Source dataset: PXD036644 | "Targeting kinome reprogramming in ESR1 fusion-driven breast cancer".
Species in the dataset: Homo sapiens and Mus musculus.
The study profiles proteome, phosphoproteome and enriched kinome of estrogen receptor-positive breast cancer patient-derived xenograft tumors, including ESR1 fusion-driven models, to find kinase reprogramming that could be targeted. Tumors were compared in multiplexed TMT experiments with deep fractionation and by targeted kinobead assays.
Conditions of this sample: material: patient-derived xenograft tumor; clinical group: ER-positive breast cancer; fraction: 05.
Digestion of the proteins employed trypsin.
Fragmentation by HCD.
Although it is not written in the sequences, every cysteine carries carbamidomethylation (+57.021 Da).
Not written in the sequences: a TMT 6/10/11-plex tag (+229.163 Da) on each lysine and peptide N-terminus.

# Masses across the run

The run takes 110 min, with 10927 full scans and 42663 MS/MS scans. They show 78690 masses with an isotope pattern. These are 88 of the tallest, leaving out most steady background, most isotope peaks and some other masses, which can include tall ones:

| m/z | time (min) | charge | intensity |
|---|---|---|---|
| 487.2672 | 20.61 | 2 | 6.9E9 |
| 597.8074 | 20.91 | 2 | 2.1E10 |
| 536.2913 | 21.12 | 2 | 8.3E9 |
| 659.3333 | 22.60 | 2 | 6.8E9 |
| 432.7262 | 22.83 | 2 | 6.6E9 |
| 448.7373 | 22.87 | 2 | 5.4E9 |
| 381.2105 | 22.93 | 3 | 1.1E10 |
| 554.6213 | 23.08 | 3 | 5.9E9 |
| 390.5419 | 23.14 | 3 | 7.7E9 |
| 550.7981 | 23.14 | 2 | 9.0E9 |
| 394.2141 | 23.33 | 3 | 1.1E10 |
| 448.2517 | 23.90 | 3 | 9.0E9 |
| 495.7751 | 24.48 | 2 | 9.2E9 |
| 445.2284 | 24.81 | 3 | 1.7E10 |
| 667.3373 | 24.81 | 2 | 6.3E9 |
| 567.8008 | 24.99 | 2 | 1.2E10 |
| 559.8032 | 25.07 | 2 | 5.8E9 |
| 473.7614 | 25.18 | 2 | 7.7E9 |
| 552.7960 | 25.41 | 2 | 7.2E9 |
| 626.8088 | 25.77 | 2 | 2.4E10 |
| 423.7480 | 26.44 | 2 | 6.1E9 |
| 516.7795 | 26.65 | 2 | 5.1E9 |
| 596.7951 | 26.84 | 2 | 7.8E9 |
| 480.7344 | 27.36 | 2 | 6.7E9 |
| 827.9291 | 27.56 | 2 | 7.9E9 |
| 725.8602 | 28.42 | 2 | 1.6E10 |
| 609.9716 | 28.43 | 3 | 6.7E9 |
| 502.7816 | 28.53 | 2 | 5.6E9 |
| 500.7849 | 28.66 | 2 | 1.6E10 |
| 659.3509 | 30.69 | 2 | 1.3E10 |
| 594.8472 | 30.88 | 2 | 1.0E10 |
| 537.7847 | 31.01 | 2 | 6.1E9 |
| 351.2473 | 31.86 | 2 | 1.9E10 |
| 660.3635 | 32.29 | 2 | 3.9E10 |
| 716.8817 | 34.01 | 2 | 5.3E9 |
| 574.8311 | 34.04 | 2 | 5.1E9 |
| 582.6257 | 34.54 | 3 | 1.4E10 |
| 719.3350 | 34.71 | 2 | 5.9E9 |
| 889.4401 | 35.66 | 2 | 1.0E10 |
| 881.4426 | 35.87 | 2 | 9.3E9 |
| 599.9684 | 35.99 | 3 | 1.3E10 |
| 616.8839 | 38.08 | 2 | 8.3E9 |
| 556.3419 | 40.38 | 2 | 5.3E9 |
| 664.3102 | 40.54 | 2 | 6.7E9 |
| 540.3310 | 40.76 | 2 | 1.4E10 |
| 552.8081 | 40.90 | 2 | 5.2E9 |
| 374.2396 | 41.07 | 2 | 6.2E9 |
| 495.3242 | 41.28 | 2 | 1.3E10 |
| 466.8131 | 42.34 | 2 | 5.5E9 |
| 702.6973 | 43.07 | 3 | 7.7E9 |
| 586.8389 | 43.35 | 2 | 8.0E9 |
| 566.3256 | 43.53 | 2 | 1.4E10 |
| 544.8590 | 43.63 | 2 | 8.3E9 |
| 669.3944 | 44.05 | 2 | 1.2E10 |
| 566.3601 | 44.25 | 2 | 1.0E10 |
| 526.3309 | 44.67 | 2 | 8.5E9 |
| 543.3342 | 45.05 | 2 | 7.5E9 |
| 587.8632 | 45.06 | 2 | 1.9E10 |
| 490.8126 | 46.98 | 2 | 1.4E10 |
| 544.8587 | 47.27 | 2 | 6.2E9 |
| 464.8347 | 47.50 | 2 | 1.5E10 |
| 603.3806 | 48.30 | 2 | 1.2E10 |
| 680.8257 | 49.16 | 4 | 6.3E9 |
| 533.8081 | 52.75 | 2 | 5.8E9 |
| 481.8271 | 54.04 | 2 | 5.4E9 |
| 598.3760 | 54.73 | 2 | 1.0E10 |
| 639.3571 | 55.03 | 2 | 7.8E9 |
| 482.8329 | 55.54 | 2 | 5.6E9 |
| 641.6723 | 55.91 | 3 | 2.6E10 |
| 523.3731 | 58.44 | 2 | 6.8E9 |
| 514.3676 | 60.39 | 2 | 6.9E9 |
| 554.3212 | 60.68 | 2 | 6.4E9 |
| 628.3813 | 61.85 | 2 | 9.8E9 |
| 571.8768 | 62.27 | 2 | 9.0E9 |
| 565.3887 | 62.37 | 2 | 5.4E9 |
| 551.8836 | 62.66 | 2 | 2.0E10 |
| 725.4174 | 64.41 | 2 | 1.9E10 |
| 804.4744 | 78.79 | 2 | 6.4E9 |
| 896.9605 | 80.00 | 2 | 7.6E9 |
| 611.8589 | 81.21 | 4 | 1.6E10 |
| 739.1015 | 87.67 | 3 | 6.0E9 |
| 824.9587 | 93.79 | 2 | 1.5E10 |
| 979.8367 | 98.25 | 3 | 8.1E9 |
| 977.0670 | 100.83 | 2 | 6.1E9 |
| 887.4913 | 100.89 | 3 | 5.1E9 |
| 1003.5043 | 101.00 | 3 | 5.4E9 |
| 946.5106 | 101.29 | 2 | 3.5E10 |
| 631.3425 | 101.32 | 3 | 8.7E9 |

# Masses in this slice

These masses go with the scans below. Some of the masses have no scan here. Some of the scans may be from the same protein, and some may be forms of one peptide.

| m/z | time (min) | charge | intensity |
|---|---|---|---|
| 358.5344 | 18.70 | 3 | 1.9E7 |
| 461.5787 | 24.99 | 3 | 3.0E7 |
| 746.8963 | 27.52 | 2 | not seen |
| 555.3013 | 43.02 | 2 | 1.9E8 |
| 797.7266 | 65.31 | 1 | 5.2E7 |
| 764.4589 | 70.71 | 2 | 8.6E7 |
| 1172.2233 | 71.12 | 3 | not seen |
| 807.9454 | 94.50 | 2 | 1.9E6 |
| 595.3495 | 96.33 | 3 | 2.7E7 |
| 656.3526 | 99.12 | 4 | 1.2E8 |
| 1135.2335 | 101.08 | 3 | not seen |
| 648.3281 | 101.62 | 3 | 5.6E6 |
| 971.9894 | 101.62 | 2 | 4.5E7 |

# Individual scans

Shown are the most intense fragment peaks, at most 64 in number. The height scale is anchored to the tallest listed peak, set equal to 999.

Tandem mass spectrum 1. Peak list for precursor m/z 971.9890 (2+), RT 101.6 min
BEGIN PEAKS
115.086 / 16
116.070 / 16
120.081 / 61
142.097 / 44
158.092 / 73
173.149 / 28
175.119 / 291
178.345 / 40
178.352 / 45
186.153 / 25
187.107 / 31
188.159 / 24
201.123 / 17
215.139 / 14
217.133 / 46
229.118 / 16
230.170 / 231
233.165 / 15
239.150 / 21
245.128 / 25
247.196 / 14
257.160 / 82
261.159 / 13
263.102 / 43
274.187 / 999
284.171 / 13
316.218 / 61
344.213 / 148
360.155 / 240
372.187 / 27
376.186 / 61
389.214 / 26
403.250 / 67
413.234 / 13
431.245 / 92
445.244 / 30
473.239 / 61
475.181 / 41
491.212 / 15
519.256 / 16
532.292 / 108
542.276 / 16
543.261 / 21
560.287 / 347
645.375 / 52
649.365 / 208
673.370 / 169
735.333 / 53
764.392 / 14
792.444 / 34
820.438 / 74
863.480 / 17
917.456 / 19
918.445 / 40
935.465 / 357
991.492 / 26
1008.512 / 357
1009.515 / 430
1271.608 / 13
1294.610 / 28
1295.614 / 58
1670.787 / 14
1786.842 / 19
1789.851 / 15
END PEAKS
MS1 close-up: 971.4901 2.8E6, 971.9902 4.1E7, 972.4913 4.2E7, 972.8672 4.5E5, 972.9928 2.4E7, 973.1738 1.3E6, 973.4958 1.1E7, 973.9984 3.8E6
Annotation: {"y1 +R": 175.119, "y2 +V": 274.187, "y3 +D": 389.214, "y5 +LF": 649.365, "y6 +D": 764.392, "y8 +PF": 1008.512, "b1 +N": 344.213, "b2 +S": 431.245, "b3 +E": 560.287, "b4 +L": 673.370, "b5 +F": 820.438, "b6 +D": 935.465, "b9 +PFD": 1294.610, "y1-NH3": 158.092, "y2-NH3": 257.160, "y3-NH3": 372.187, "y4-NH3": 519.256, "y8-NH3": 991.492, "b2-H2O": 413.234, "b3-H2O": 542.276, "b3-NH3": 543.261, "b6-H2O": 917.456, "b6-NH3": 918.445, "a1": 316.218, "a2": 403.250, "a3": 532.292, "a4": 645.375, "a5": 792.444, "internal DL-CO": 201.123, "internal PF-CO": 217.133, "internal DL": 229.118, "internal LF-CO": 233.165, "internal PF": 245.128, "internal LF": 261.159, "internal FD": 263.102, "internal FDP": 360.155, "internal LFD": 376.186, "internal LFDP": 473.239, "internal DPFD": 475.181, "internal DLFD": 491.212, "internal PFDLFD": 735.333, "immonium F": 120.081, "cleaved tag": 230.170, "y8+i": 1009.515}
Proposed sequence: NSELFDPFDLFDVR (almost certain)

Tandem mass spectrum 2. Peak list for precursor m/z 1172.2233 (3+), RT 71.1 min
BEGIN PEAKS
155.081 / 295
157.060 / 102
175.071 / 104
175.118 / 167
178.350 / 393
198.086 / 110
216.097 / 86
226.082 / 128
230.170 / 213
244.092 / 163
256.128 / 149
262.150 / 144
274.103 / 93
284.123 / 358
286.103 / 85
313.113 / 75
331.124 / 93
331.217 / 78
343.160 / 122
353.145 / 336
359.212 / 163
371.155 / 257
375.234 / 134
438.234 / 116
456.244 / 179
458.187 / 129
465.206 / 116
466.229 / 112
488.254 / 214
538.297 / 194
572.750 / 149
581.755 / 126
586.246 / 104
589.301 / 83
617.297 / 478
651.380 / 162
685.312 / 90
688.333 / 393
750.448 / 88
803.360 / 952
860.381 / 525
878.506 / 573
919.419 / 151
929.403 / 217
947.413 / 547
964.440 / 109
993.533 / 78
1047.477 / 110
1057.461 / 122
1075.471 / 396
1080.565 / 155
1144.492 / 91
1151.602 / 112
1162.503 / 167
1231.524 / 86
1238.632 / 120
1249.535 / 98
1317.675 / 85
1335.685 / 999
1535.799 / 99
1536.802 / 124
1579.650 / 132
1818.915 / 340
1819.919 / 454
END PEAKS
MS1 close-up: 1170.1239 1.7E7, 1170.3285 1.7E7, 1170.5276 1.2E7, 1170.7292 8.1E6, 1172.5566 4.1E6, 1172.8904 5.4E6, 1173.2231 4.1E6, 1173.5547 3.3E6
Annotation: {"y1 +R": 175.118, "y2 +S": 262.150, "y3 +L": 375.234, "y4 +Y": 538.297, "y5 +L": 651.380, "y6 +V": 750.448, "y7 +Q": 878.506, "y8 +D": 993.533, "y9 +S": 1080.565, "y10 +A": 1151.602, "y11 +S": 1238.632, "y12 +P": 1335.685, "y14 +SL": 1535.799, "y17 +PGE": 1818.915, "b1 +E": 359.212, "b2 +E": 488.254, "b3 +E": 617.297, "b4 +A": 688.333, "b5 +D": 803.360, "b6 +G": 860.381, "b7 +S": 947.413, "b8 +Q": 1075.471, "b9 +S": 1162.503, "b10 +S": 1249.535, "y12-H2O": 1317.675, "b7-H2O": 929.403, "b8-H2O": 1057.461, "b9-H2O": 1144.492, "b10-H2O": 1231.524, "b14-H2O": 1579.650, "a1": 331.217, "a3": 589.301, "a7": 919.419, "a8": 1047.477, "internal PG": 155.081, "internal SS-H2O": 157.060, "internal SS": 175.071, "internal SQ-H2O": 198.086, "internal SQ": 216.097, "internal DQ": 244.092, "internal PSA": 256.128, "internal GES": 274.103, "internal PGE": 284.123, "internal SDQ-H2O": 313.113, "internal SDQ": 331.124, "internal DQV": 343.160, "internal PGES": 371.155, "internal DQVL": 456.244, "internal PSASD": 458.187, "internal PSASDQ": 586.246, "cleaved tag": 230.170, "y14+i": 1536.802, "y17+i": 1819.919}
Proposed sequence: EEEADGSQSSSSSSVPGESLPSASDQVLYLSR (almost certain)

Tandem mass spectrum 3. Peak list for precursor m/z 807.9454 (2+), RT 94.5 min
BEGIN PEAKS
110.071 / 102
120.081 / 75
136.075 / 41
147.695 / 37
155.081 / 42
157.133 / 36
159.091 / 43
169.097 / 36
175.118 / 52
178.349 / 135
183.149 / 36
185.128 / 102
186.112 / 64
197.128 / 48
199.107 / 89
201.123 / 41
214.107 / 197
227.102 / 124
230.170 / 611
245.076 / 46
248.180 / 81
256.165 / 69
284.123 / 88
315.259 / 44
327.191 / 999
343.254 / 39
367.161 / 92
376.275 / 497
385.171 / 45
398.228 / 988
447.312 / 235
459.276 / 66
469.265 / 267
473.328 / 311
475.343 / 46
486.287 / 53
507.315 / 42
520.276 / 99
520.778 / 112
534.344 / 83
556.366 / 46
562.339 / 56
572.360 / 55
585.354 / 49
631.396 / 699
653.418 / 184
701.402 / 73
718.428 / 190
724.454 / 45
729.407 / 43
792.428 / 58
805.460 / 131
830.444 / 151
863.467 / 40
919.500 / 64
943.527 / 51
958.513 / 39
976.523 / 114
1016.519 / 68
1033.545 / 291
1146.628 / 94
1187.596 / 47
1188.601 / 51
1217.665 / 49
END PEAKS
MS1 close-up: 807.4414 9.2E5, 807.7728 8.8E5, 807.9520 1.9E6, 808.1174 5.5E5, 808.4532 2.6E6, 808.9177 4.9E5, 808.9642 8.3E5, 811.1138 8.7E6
Annotation: -
Proposed sequence: unidentified

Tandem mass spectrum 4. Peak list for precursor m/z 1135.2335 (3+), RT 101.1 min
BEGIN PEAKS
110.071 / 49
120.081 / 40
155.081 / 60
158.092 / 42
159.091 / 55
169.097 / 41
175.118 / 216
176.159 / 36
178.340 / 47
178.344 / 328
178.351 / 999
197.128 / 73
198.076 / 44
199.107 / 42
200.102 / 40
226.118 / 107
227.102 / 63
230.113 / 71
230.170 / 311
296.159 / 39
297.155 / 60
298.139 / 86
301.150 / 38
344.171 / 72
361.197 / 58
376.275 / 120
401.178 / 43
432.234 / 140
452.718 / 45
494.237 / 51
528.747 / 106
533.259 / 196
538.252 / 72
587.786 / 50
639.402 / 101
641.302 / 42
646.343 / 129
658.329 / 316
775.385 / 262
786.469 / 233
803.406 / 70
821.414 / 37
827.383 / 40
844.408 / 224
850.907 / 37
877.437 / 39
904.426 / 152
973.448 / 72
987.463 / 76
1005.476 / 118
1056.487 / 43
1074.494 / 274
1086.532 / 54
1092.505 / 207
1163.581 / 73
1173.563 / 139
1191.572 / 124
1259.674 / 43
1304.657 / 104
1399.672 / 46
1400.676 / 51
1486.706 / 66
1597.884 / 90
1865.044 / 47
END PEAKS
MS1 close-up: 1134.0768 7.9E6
Annotation: {"y1 +R": 175.118, "y2 +W": 361.197, "y3 +A": 432.234, "y5 +PE": 658.329, "y6 +W": 844.408, "y7 +E": 973.448, "y8 +L": 1086.532, "y11 +GQQ": 1399.672, "y12 +S": 1486.706, "b3 +GMD": 533.259, "b4 +L": 646.343, "b5 +E": 775.385, "b6 +E": 904.426, "b7 +T": 1005.476, "b8 +S": 1092.505, "b9 +V": 1191.572, "b10 +L": 1304.657, "y1-NH3": 158.092, "y2-NH3": 344.171, "y5-NH3": 641.302, "y6-NH3": 827.383, "b7-H2O": 987.463, "b8-H2O": 1074.494, "b9-H2O": 1173.563, "a9": 1163.581, "internal PE-CO": 199.107, "internal QA": 200.102, "internal PE": 227.102, "internal TQ": 230.113, "internal PEA": 298.139, "internal TQA": 301.150, "internal QSGQ": 401.178, "immonium W": 159.091, "cleaved tag": 230.170, "y11+i": 1400.676}
Proposed sequence: GMDLEETSVLTQALAQSGQQLEWPEAWR picked at isotope +1 (highly likely)

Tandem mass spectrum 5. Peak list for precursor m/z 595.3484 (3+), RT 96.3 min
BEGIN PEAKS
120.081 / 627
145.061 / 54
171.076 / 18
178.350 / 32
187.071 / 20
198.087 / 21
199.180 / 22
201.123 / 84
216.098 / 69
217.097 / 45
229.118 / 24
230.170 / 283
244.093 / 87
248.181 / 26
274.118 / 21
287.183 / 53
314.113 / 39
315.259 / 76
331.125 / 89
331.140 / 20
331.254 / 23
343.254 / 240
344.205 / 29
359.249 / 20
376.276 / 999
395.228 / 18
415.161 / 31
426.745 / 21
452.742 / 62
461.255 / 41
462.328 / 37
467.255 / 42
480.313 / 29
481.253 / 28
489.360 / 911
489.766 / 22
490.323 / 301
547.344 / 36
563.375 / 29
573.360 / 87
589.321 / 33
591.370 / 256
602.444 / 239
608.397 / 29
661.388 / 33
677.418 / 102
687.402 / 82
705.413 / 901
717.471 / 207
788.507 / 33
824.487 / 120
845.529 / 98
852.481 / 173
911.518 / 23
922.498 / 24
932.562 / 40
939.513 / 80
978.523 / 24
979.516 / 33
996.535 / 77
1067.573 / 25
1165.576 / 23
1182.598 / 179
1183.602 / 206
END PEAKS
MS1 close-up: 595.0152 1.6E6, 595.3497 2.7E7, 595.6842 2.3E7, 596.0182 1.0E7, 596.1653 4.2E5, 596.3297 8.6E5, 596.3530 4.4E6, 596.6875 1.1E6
Annotation: {"y1 +K": 376.276, "y2 +L": 489.360, "y3 +L": 602.444, "y4 +D": 717.471, "y5 +A": 788.507, "y6 +G": 845.529, "y7 +S": 932.562, "b1 +L": 343.254, "b2 +F": 490.323, "b3 +T": 591.370, "b4 +N": 705.413, "b5 +F": 852.481, "b6 +S": 939.513, "b7 +G": 996.535, "b8 +A": 1067.573, "b9 +D": 1182.598, "y1-NH3": 359.249, "b3-H2O": 573.360, "b4-H2O": 687.402, "b7-H2O": 978.523, "b7-NH3": 979.516, "b9-NH3": 1165.576, "a1": 315.259, "a2": 462.328, "a3": 563.375, "a4": 677.418, "a5": 824.487, "a6": 911.518, "internal SG": 145.061, "internal AD": 187.071, "internal TN-H2O": 198.087, "internal DL-CO": 201.123, "internal TN": 216.098, "internal DL": 229.118, "internal GAD": 244.093, "internal SGAD": 331.125, "immonium F": 120.081, "cleaved tag": 230.170, "b9+i": 1183.602}
Proposed sequence: LFTNFSGADLLK (almost certain)

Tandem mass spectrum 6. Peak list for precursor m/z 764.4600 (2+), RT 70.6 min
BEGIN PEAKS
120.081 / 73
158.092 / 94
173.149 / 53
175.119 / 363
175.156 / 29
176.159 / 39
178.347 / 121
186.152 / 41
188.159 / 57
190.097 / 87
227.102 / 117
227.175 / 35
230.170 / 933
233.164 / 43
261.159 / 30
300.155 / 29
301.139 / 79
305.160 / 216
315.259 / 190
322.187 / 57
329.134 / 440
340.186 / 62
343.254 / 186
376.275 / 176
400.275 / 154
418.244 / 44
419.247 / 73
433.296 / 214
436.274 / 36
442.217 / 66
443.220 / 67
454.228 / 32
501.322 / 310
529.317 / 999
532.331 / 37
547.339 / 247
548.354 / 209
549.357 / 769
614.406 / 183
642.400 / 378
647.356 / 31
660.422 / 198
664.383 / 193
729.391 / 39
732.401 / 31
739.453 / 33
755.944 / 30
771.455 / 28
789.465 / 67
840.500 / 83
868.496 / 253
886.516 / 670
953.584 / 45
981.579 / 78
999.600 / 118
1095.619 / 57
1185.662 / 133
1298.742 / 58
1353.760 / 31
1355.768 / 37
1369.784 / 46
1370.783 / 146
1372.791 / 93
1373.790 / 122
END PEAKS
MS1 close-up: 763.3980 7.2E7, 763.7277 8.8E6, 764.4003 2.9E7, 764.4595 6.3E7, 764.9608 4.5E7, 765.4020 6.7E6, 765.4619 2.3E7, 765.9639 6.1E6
Annotation: {"y1 +K": 376.275, "y2 +G": 433.296, "y3 +N": 547.339, "y4 +I": 660.422, "y5 +E": 789.465, "y6 +P": 886.516, "y7 +L": 999.600, "y9 +GE": 1185.662, "b1 +L": 343.254, "b2 +G": 400.275, "b3 +E": 529.317, "b4 +L": 642.400, "b5 +P": 739.453, "b6 +E": 868.496, "b7 +I": 981.579, "b8 +N": 1095.619, "y5-H2O": 771.455, "a1": 315.259, "a3": 501.322, "a4": 614.406, "a6": 840.500, "a7": 953.584, "precursor-NH3^2": 755.944, "internal PE": 227.102, "internal GEL": 300.155, "internal ELP": 340.186, "internal PEIN": 454.228, "cleaved tag": 230.170}
Proposed sequence: LGELPEINGK (more likely than not); alternatively LGELPELNGK (less likely)
Leucine and isoleucine cannot be told apart here.

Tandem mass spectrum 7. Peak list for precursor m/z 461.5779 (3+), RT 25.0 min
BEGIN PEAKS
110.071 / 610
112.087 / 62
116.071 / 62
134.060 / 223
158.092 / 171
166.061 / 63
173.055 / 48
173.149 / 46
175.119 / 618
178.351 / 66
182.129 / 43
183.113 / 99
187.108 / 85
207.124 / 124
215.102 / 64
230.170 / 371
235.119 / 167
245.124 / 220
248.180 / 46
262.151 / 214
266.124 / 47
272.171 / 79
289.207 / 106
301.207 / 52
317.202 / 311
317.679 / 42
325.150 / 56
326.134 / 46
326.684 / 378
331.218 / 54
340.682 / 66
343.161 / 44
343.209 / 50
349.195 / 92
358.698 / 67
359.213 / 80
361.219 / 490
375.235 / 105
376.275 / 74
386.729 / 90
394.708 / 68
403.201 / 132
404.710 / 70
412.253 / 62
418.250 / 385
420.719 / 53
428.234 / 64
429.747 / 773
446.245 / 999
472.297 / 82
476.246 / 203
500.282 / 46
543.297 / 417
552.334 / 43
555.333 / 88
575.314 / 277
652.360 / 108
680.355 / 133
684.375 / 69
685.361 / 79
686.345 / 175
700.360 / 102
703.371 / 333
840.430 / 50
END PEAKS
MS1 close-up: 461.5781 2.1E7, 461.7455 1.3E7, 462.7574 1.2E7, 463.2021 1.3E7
Annotation: {"y1 +R": 175.119, "y2 +S": 262.151, "y3 +V": 361.219, "y4 +D": 476.246, "y5 +V": 575.314, "y6 +Q": 703.371, "y7 +H": 840.430, "y7^2": 420.719, "b1 +S": 317.202, "b2 +E": 446.245, "b3 +P": 543.297, "b4 +H": 680.355, "b4^2": 340.682, "b5^2 +Q": 404.710, "y1-NH3": 158.092, "y2-NH3": 245.124, "y3-H2O": 343.209, "y6-H2O": 685.361, "y6-NH3": 686.345, "b2-H2O": 428.234, "a1": 289.207, "a2": 418.250, "a4": 652.360, "internal VS": 187.108, "internal PH-CO": 207.124, "internal VD": 215.102, "internal PH": 235.119, "internal HQ": 266.124, "internal QVD": 343.161, "immonium H": 110.071, "immonium R-NH3": 112.087, "cleaved tag": 230.170}
Proposed sequence: SEPHQVDVSR (almost certain)

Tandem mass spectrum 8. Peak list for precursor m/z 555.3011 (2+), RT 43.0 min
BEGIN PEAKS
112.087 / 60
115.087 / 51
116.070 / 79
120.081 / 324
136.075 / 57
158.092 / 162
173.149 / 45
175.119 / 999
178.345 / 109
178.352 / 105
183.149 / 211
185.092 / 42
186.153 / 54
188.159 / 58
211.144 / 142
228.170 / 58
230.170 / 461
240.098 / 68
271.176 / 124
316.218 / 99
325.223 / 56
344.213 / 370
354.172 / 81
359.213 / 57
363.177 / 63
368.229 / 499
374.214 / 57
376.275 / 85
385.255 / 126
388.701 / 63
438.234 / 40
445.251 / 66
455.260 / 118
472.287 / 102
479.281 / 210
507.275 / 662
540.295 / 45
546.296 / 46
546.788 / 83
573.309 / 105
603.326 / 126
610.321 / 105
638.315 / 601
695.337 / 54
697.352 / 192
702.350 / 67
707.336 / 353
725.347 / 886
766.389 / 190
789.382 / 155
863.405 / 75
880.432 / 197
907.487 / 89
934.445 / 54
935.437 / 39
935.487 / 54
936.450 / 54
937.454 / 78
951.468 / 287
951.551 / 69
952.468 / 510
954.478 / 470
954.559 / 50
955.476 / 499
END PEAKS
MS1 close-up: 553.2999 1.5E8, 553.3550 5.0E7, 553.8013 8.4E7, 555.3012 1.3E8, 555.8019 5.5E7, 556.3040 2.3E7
Annotation: {"y1 +R": 175.119, "y3 +PL": 385.255, "y4 +S": 472.287, "y5 +M": 603.326, "y6 +Y": 766.389, "b1 +N": 344.213, "b2 +Y": 507.275, "b3 +M": 638.315, "b4 +S": 725.347, "b6 +PL": 935.487, "y1-NH3": 158.092, "y2-NH3": 271.176, "y3-NH3": 368.229, "y4-NH3": 455.260, "b4-H2O": 707.336, "a1": 316.218, "a2": 479.281, "a3": 610.321, "a4": 697.352, "a6": 907.487, "precursor-H2O^2": 546.296, "precursor-NH3^2": 546.788, "internal PL-CO": 183.149, "internal SP": 185.092, "internal PL": 211.144, "immonium R-NH3": 112.087, "immonium Y": 136.075, "cleaved tag": 230.170}
Proposed sequence: NYMSPLR (almost certain)

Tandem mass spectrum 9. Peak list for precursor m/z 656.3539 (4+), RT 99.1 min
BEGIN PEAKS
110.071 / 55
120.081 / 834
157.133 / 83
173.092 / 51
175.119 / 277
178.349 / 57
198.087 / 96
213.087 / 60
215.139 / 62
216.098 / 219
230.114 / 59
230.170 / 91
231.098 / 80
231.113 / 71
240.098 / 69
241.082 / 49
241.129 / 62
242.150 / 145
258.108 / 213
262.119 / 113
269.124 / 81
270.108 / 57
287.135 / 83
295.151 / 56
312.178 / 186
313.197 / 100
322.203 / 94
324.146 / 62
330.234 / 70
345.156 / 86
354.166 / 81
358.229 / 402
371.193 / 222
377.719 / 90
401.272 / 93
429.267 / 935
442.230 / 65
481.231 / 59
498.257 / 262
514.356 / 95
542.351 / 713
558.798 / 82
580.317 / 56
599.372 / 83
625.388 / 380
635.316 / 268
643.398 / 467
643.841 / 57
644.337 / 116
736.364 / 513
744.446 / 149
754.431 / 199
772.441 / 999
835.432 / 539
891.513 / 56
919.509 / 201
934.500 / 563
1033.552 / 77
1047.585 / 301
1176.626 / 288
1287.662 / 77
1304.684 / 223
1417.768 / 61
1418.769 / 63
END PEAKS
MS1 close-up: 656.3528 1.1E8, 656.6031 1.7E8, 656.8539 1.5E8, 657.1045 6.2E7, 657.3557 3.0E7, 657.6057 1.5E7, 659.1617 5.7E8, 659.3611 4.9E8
Annotation: {"y1 +R": 175.119, "y2 +H": 312.178, "y3 +W": 498.257, "y4 +H": 635.316, "y5 +T": 736.364, "y6 +V": 835.432, "y7 +V": 934.500, "y8 +I": 1047.585, "y9 +E": 1176.626, "y10 +Q": 1304.684, "y11 +I": 1417.768, "b1 +Q": 358.229, "b2 +A": 429.267, "b3 +L": 542.351, "b4 +T": 643.398, "b5 +E": 772.441, "b6 +F": 919.509, "b7 +N": 1033.552, "y2-NH3": 295.151, "y3-NH3": 481.231, "y10-NH3": 1287.662, "y10-H2O^2": 643.841, "y10-NH3^2": 644.337, "b4-H2O": 625.388, "b5-H2O": 754.431, "a1": 330.234, "a2": 401.272, "a3": 514.356, "a5": 744.446, "a6": 891.513, "internal TA": 173.092, "internal NT-H2O": 198.087, "internal TE-H2O": 213.087, "internal LT": 215.139, "internal NT": 216.098, "internal QE-CO": 230.114, "internal TE": 231.098, "internal QE-H2O": 240.098, "internal IQ": 242.150, "internal QE": 258.108, "internal FN": 262.119, "internal NTA-H2O": 269.124, "internal NTA": 287.135, "internal HW": 324.146, "internal IQE": 371.193, "internal AIQE": 442.230, "immonium H": 110.071, "immonium F": 120.081, "cleaved tag": 230.170, "y11+i": 1418.769}
Proposed sequence: QALTEFNTAIQEIVVTHWHR (almost certain)

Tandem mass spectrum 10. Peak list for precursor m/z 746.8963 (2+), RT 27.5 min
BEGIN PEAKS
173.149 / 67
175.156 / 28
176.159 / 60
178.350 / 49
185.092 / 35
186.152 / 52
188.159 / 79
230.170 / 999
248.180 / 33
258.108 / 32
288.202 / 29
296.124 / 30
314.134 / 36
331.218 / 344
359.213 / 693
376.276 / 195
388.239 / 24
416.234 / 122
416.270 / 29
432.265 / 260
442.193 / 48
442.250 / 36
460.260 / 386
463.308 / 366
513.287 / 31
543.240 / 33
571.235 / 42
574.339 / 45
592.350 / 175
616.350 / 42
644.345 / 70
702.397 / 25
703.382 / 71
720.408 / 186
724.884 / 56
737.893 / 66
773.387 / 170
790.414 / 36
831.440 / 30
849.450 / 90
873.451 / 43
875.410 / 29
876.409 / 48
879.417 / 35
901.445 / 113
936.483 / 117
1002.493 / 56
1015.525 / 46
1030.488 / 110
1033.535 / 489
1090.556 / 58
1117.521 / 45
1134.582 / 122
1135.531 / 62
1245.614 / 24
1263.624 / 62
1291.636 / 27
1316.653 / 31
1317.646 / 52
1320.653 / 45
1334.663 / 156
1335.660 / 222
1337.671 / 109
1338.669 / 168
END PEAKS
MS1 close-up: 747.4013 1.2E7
Annotation: {"y1 +K": 376.276, "y2 +S": 463.308, "y3 +E": 592.350, "y4 +Q": 720.408, "y5 +E": 849.450, "y6 +S": 936.483, "y7 +P": 1033.535, "y8 +T": 1134.582, "b1 +E": 359.213, "b2 +T": 460.260, "b4 +PS": 644.345, "b5 +E": 773.387, "b6 +Q": 901.445, "b7 +E": 1030.488, "b8 +S": 1117.521, "y3-H2O": 574.339, "y4-H2O": 702.397, "y4-NH3": 703.382, "y5-H2O": 831.440, "y7-H2O": 1015.525, "b2-H2O": 442.250, "a1": 331.218, "a2": 432.265, "a4": 616.350, "a6": 873.451, "a7": 1002.493, "precursor-H2O^2": 737.893, "internal PS": 185.092, "internal EQ": 258.108, "internal PSE-H2O": 296.124, "internal PSE": 314.134, "internal PSEQ": 442.193, "internal PSEQE": 571.235, "cleaved tag": 230.170}
Proposed sequence: ETPSEQESK (almost certain)

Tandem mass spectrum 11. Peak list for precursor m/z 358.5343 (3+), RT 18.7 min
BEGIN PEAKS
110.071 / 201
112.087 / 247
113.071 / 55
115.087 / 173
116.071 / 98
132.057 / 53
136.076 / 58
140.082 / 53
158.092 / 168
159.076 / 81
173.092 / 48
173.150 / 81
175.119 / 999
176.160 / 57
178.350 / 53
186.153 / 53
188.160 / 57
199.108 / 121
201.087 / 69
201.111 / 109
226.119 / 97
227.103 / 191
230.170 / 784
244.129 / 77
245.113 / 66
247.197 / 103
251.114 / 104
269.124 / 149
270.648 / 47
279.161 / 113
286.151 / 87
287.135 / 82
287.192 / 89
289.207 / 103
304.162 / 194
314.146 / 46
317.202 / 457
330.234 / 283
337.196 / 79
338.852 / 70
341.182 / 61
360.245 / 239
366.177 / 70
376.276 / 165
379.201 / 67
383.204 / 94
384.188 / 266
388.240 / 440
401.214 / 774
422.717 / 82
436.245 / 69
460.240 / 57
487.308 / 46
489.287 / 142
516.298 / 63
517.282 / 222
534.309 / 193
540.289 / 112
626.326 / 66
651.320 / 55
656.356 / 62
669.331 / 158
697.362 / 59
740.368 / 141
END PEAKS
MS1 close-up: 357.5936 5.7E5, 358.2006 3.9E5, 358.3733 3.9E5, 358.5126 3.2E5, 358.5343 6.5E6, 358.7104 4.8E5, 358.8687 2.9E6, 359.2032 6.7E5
Annotation: {"y1 +R": 175.119, "y2 +E": 304.162, "y3 +P": 401.214, "y3^2": 201.111, "y4^2 +R": 279.161, "y6^2 +AE": 379.201, "b1 +S": 317.202, "b2 +A": 388.240, "b3 +E": 517.282, "b4^2 +R": 337.196, "y1-NH3": 158.092, "y2-H2O": 286.151, "y2-NH3": 287.135, "y3-H2O": 383.204, "y3-NH3": 384.188, "y4-NH3": 540.289, "y4-NH3^2": 270.648, "y5-NH3": 669.331, "y6-NH3": 740.368, "b4-NH3": 656.356, "a1": 289.207, "a2": 360.245, "a3": 489.287, "internal AE-CO": 173.092, "internal PE-CO": 199.108, "internal AE": 201.087, "internal PE": 227.103, "immonium R-NH3": 112.087, "cleaved tag": 230.170}
Proposed sequence: SAERPER (almost certain)

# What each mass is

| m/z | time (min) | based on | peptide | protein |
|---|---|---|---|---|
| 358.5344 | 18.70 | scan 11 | SAERPER | VAV2 (or a close relative) |
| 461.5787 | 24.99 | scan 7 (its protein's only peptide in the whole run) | SEPHQVDVSR | TAF5L (rests on one peptide) |
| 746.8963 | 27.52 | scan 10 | ETPSEQESK | CLMN |
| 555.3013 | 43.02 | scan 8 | NYMSPLR | VAV2 |
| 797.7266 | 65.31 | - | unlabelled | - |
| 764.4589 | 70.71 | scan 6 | LGELPEINGK (I or L uncertain) | TFCP2 |
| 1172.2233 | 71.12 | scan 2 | EEEADGSQSSSSSSVPGESLPSASDQVLYLSR | CLMN |
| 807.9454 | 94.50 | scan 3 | unlabelled | - |
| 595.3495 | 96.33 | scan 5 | LFTNFSGADLLK | TFCP2 |
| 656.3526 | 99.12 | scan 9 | QALTEFNTAIQEIVVTHWHR | LACTB2 |
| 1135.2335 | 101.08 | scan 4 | GMDLEETSVLTQALAQSGQQLEWPEAWR picked at isotope +1 | TYMP |
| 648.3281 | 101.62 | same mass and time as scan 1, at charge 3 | NSELFDPFDLFDVR | VAV2 |
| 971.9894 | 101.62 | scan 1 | NSELFDPFDLFDVR | VAV2 |

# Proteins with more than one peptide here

- Scans 1, 8 and 11: 3 peptides of Guanine nucleotide exchange factor VAV2 (VAV2, P52735). These scans cover residues 90-103, 223-229 and 350-356 of its 878 residues. 1 of the peptides could also come from a close relative.
- Scans 2 and 10: 2 peptides of Calmin (CLMN, Q96JQ2). These scans cover residues 316-324 and 771-802 of its 1002 residues.
- Scans 5 and 6: 2 peptides of Alpha-globin transcription factor CP2 (TFCP2, Q12800). These scans cover residues 105-114 and 348-359 of its 502 residues.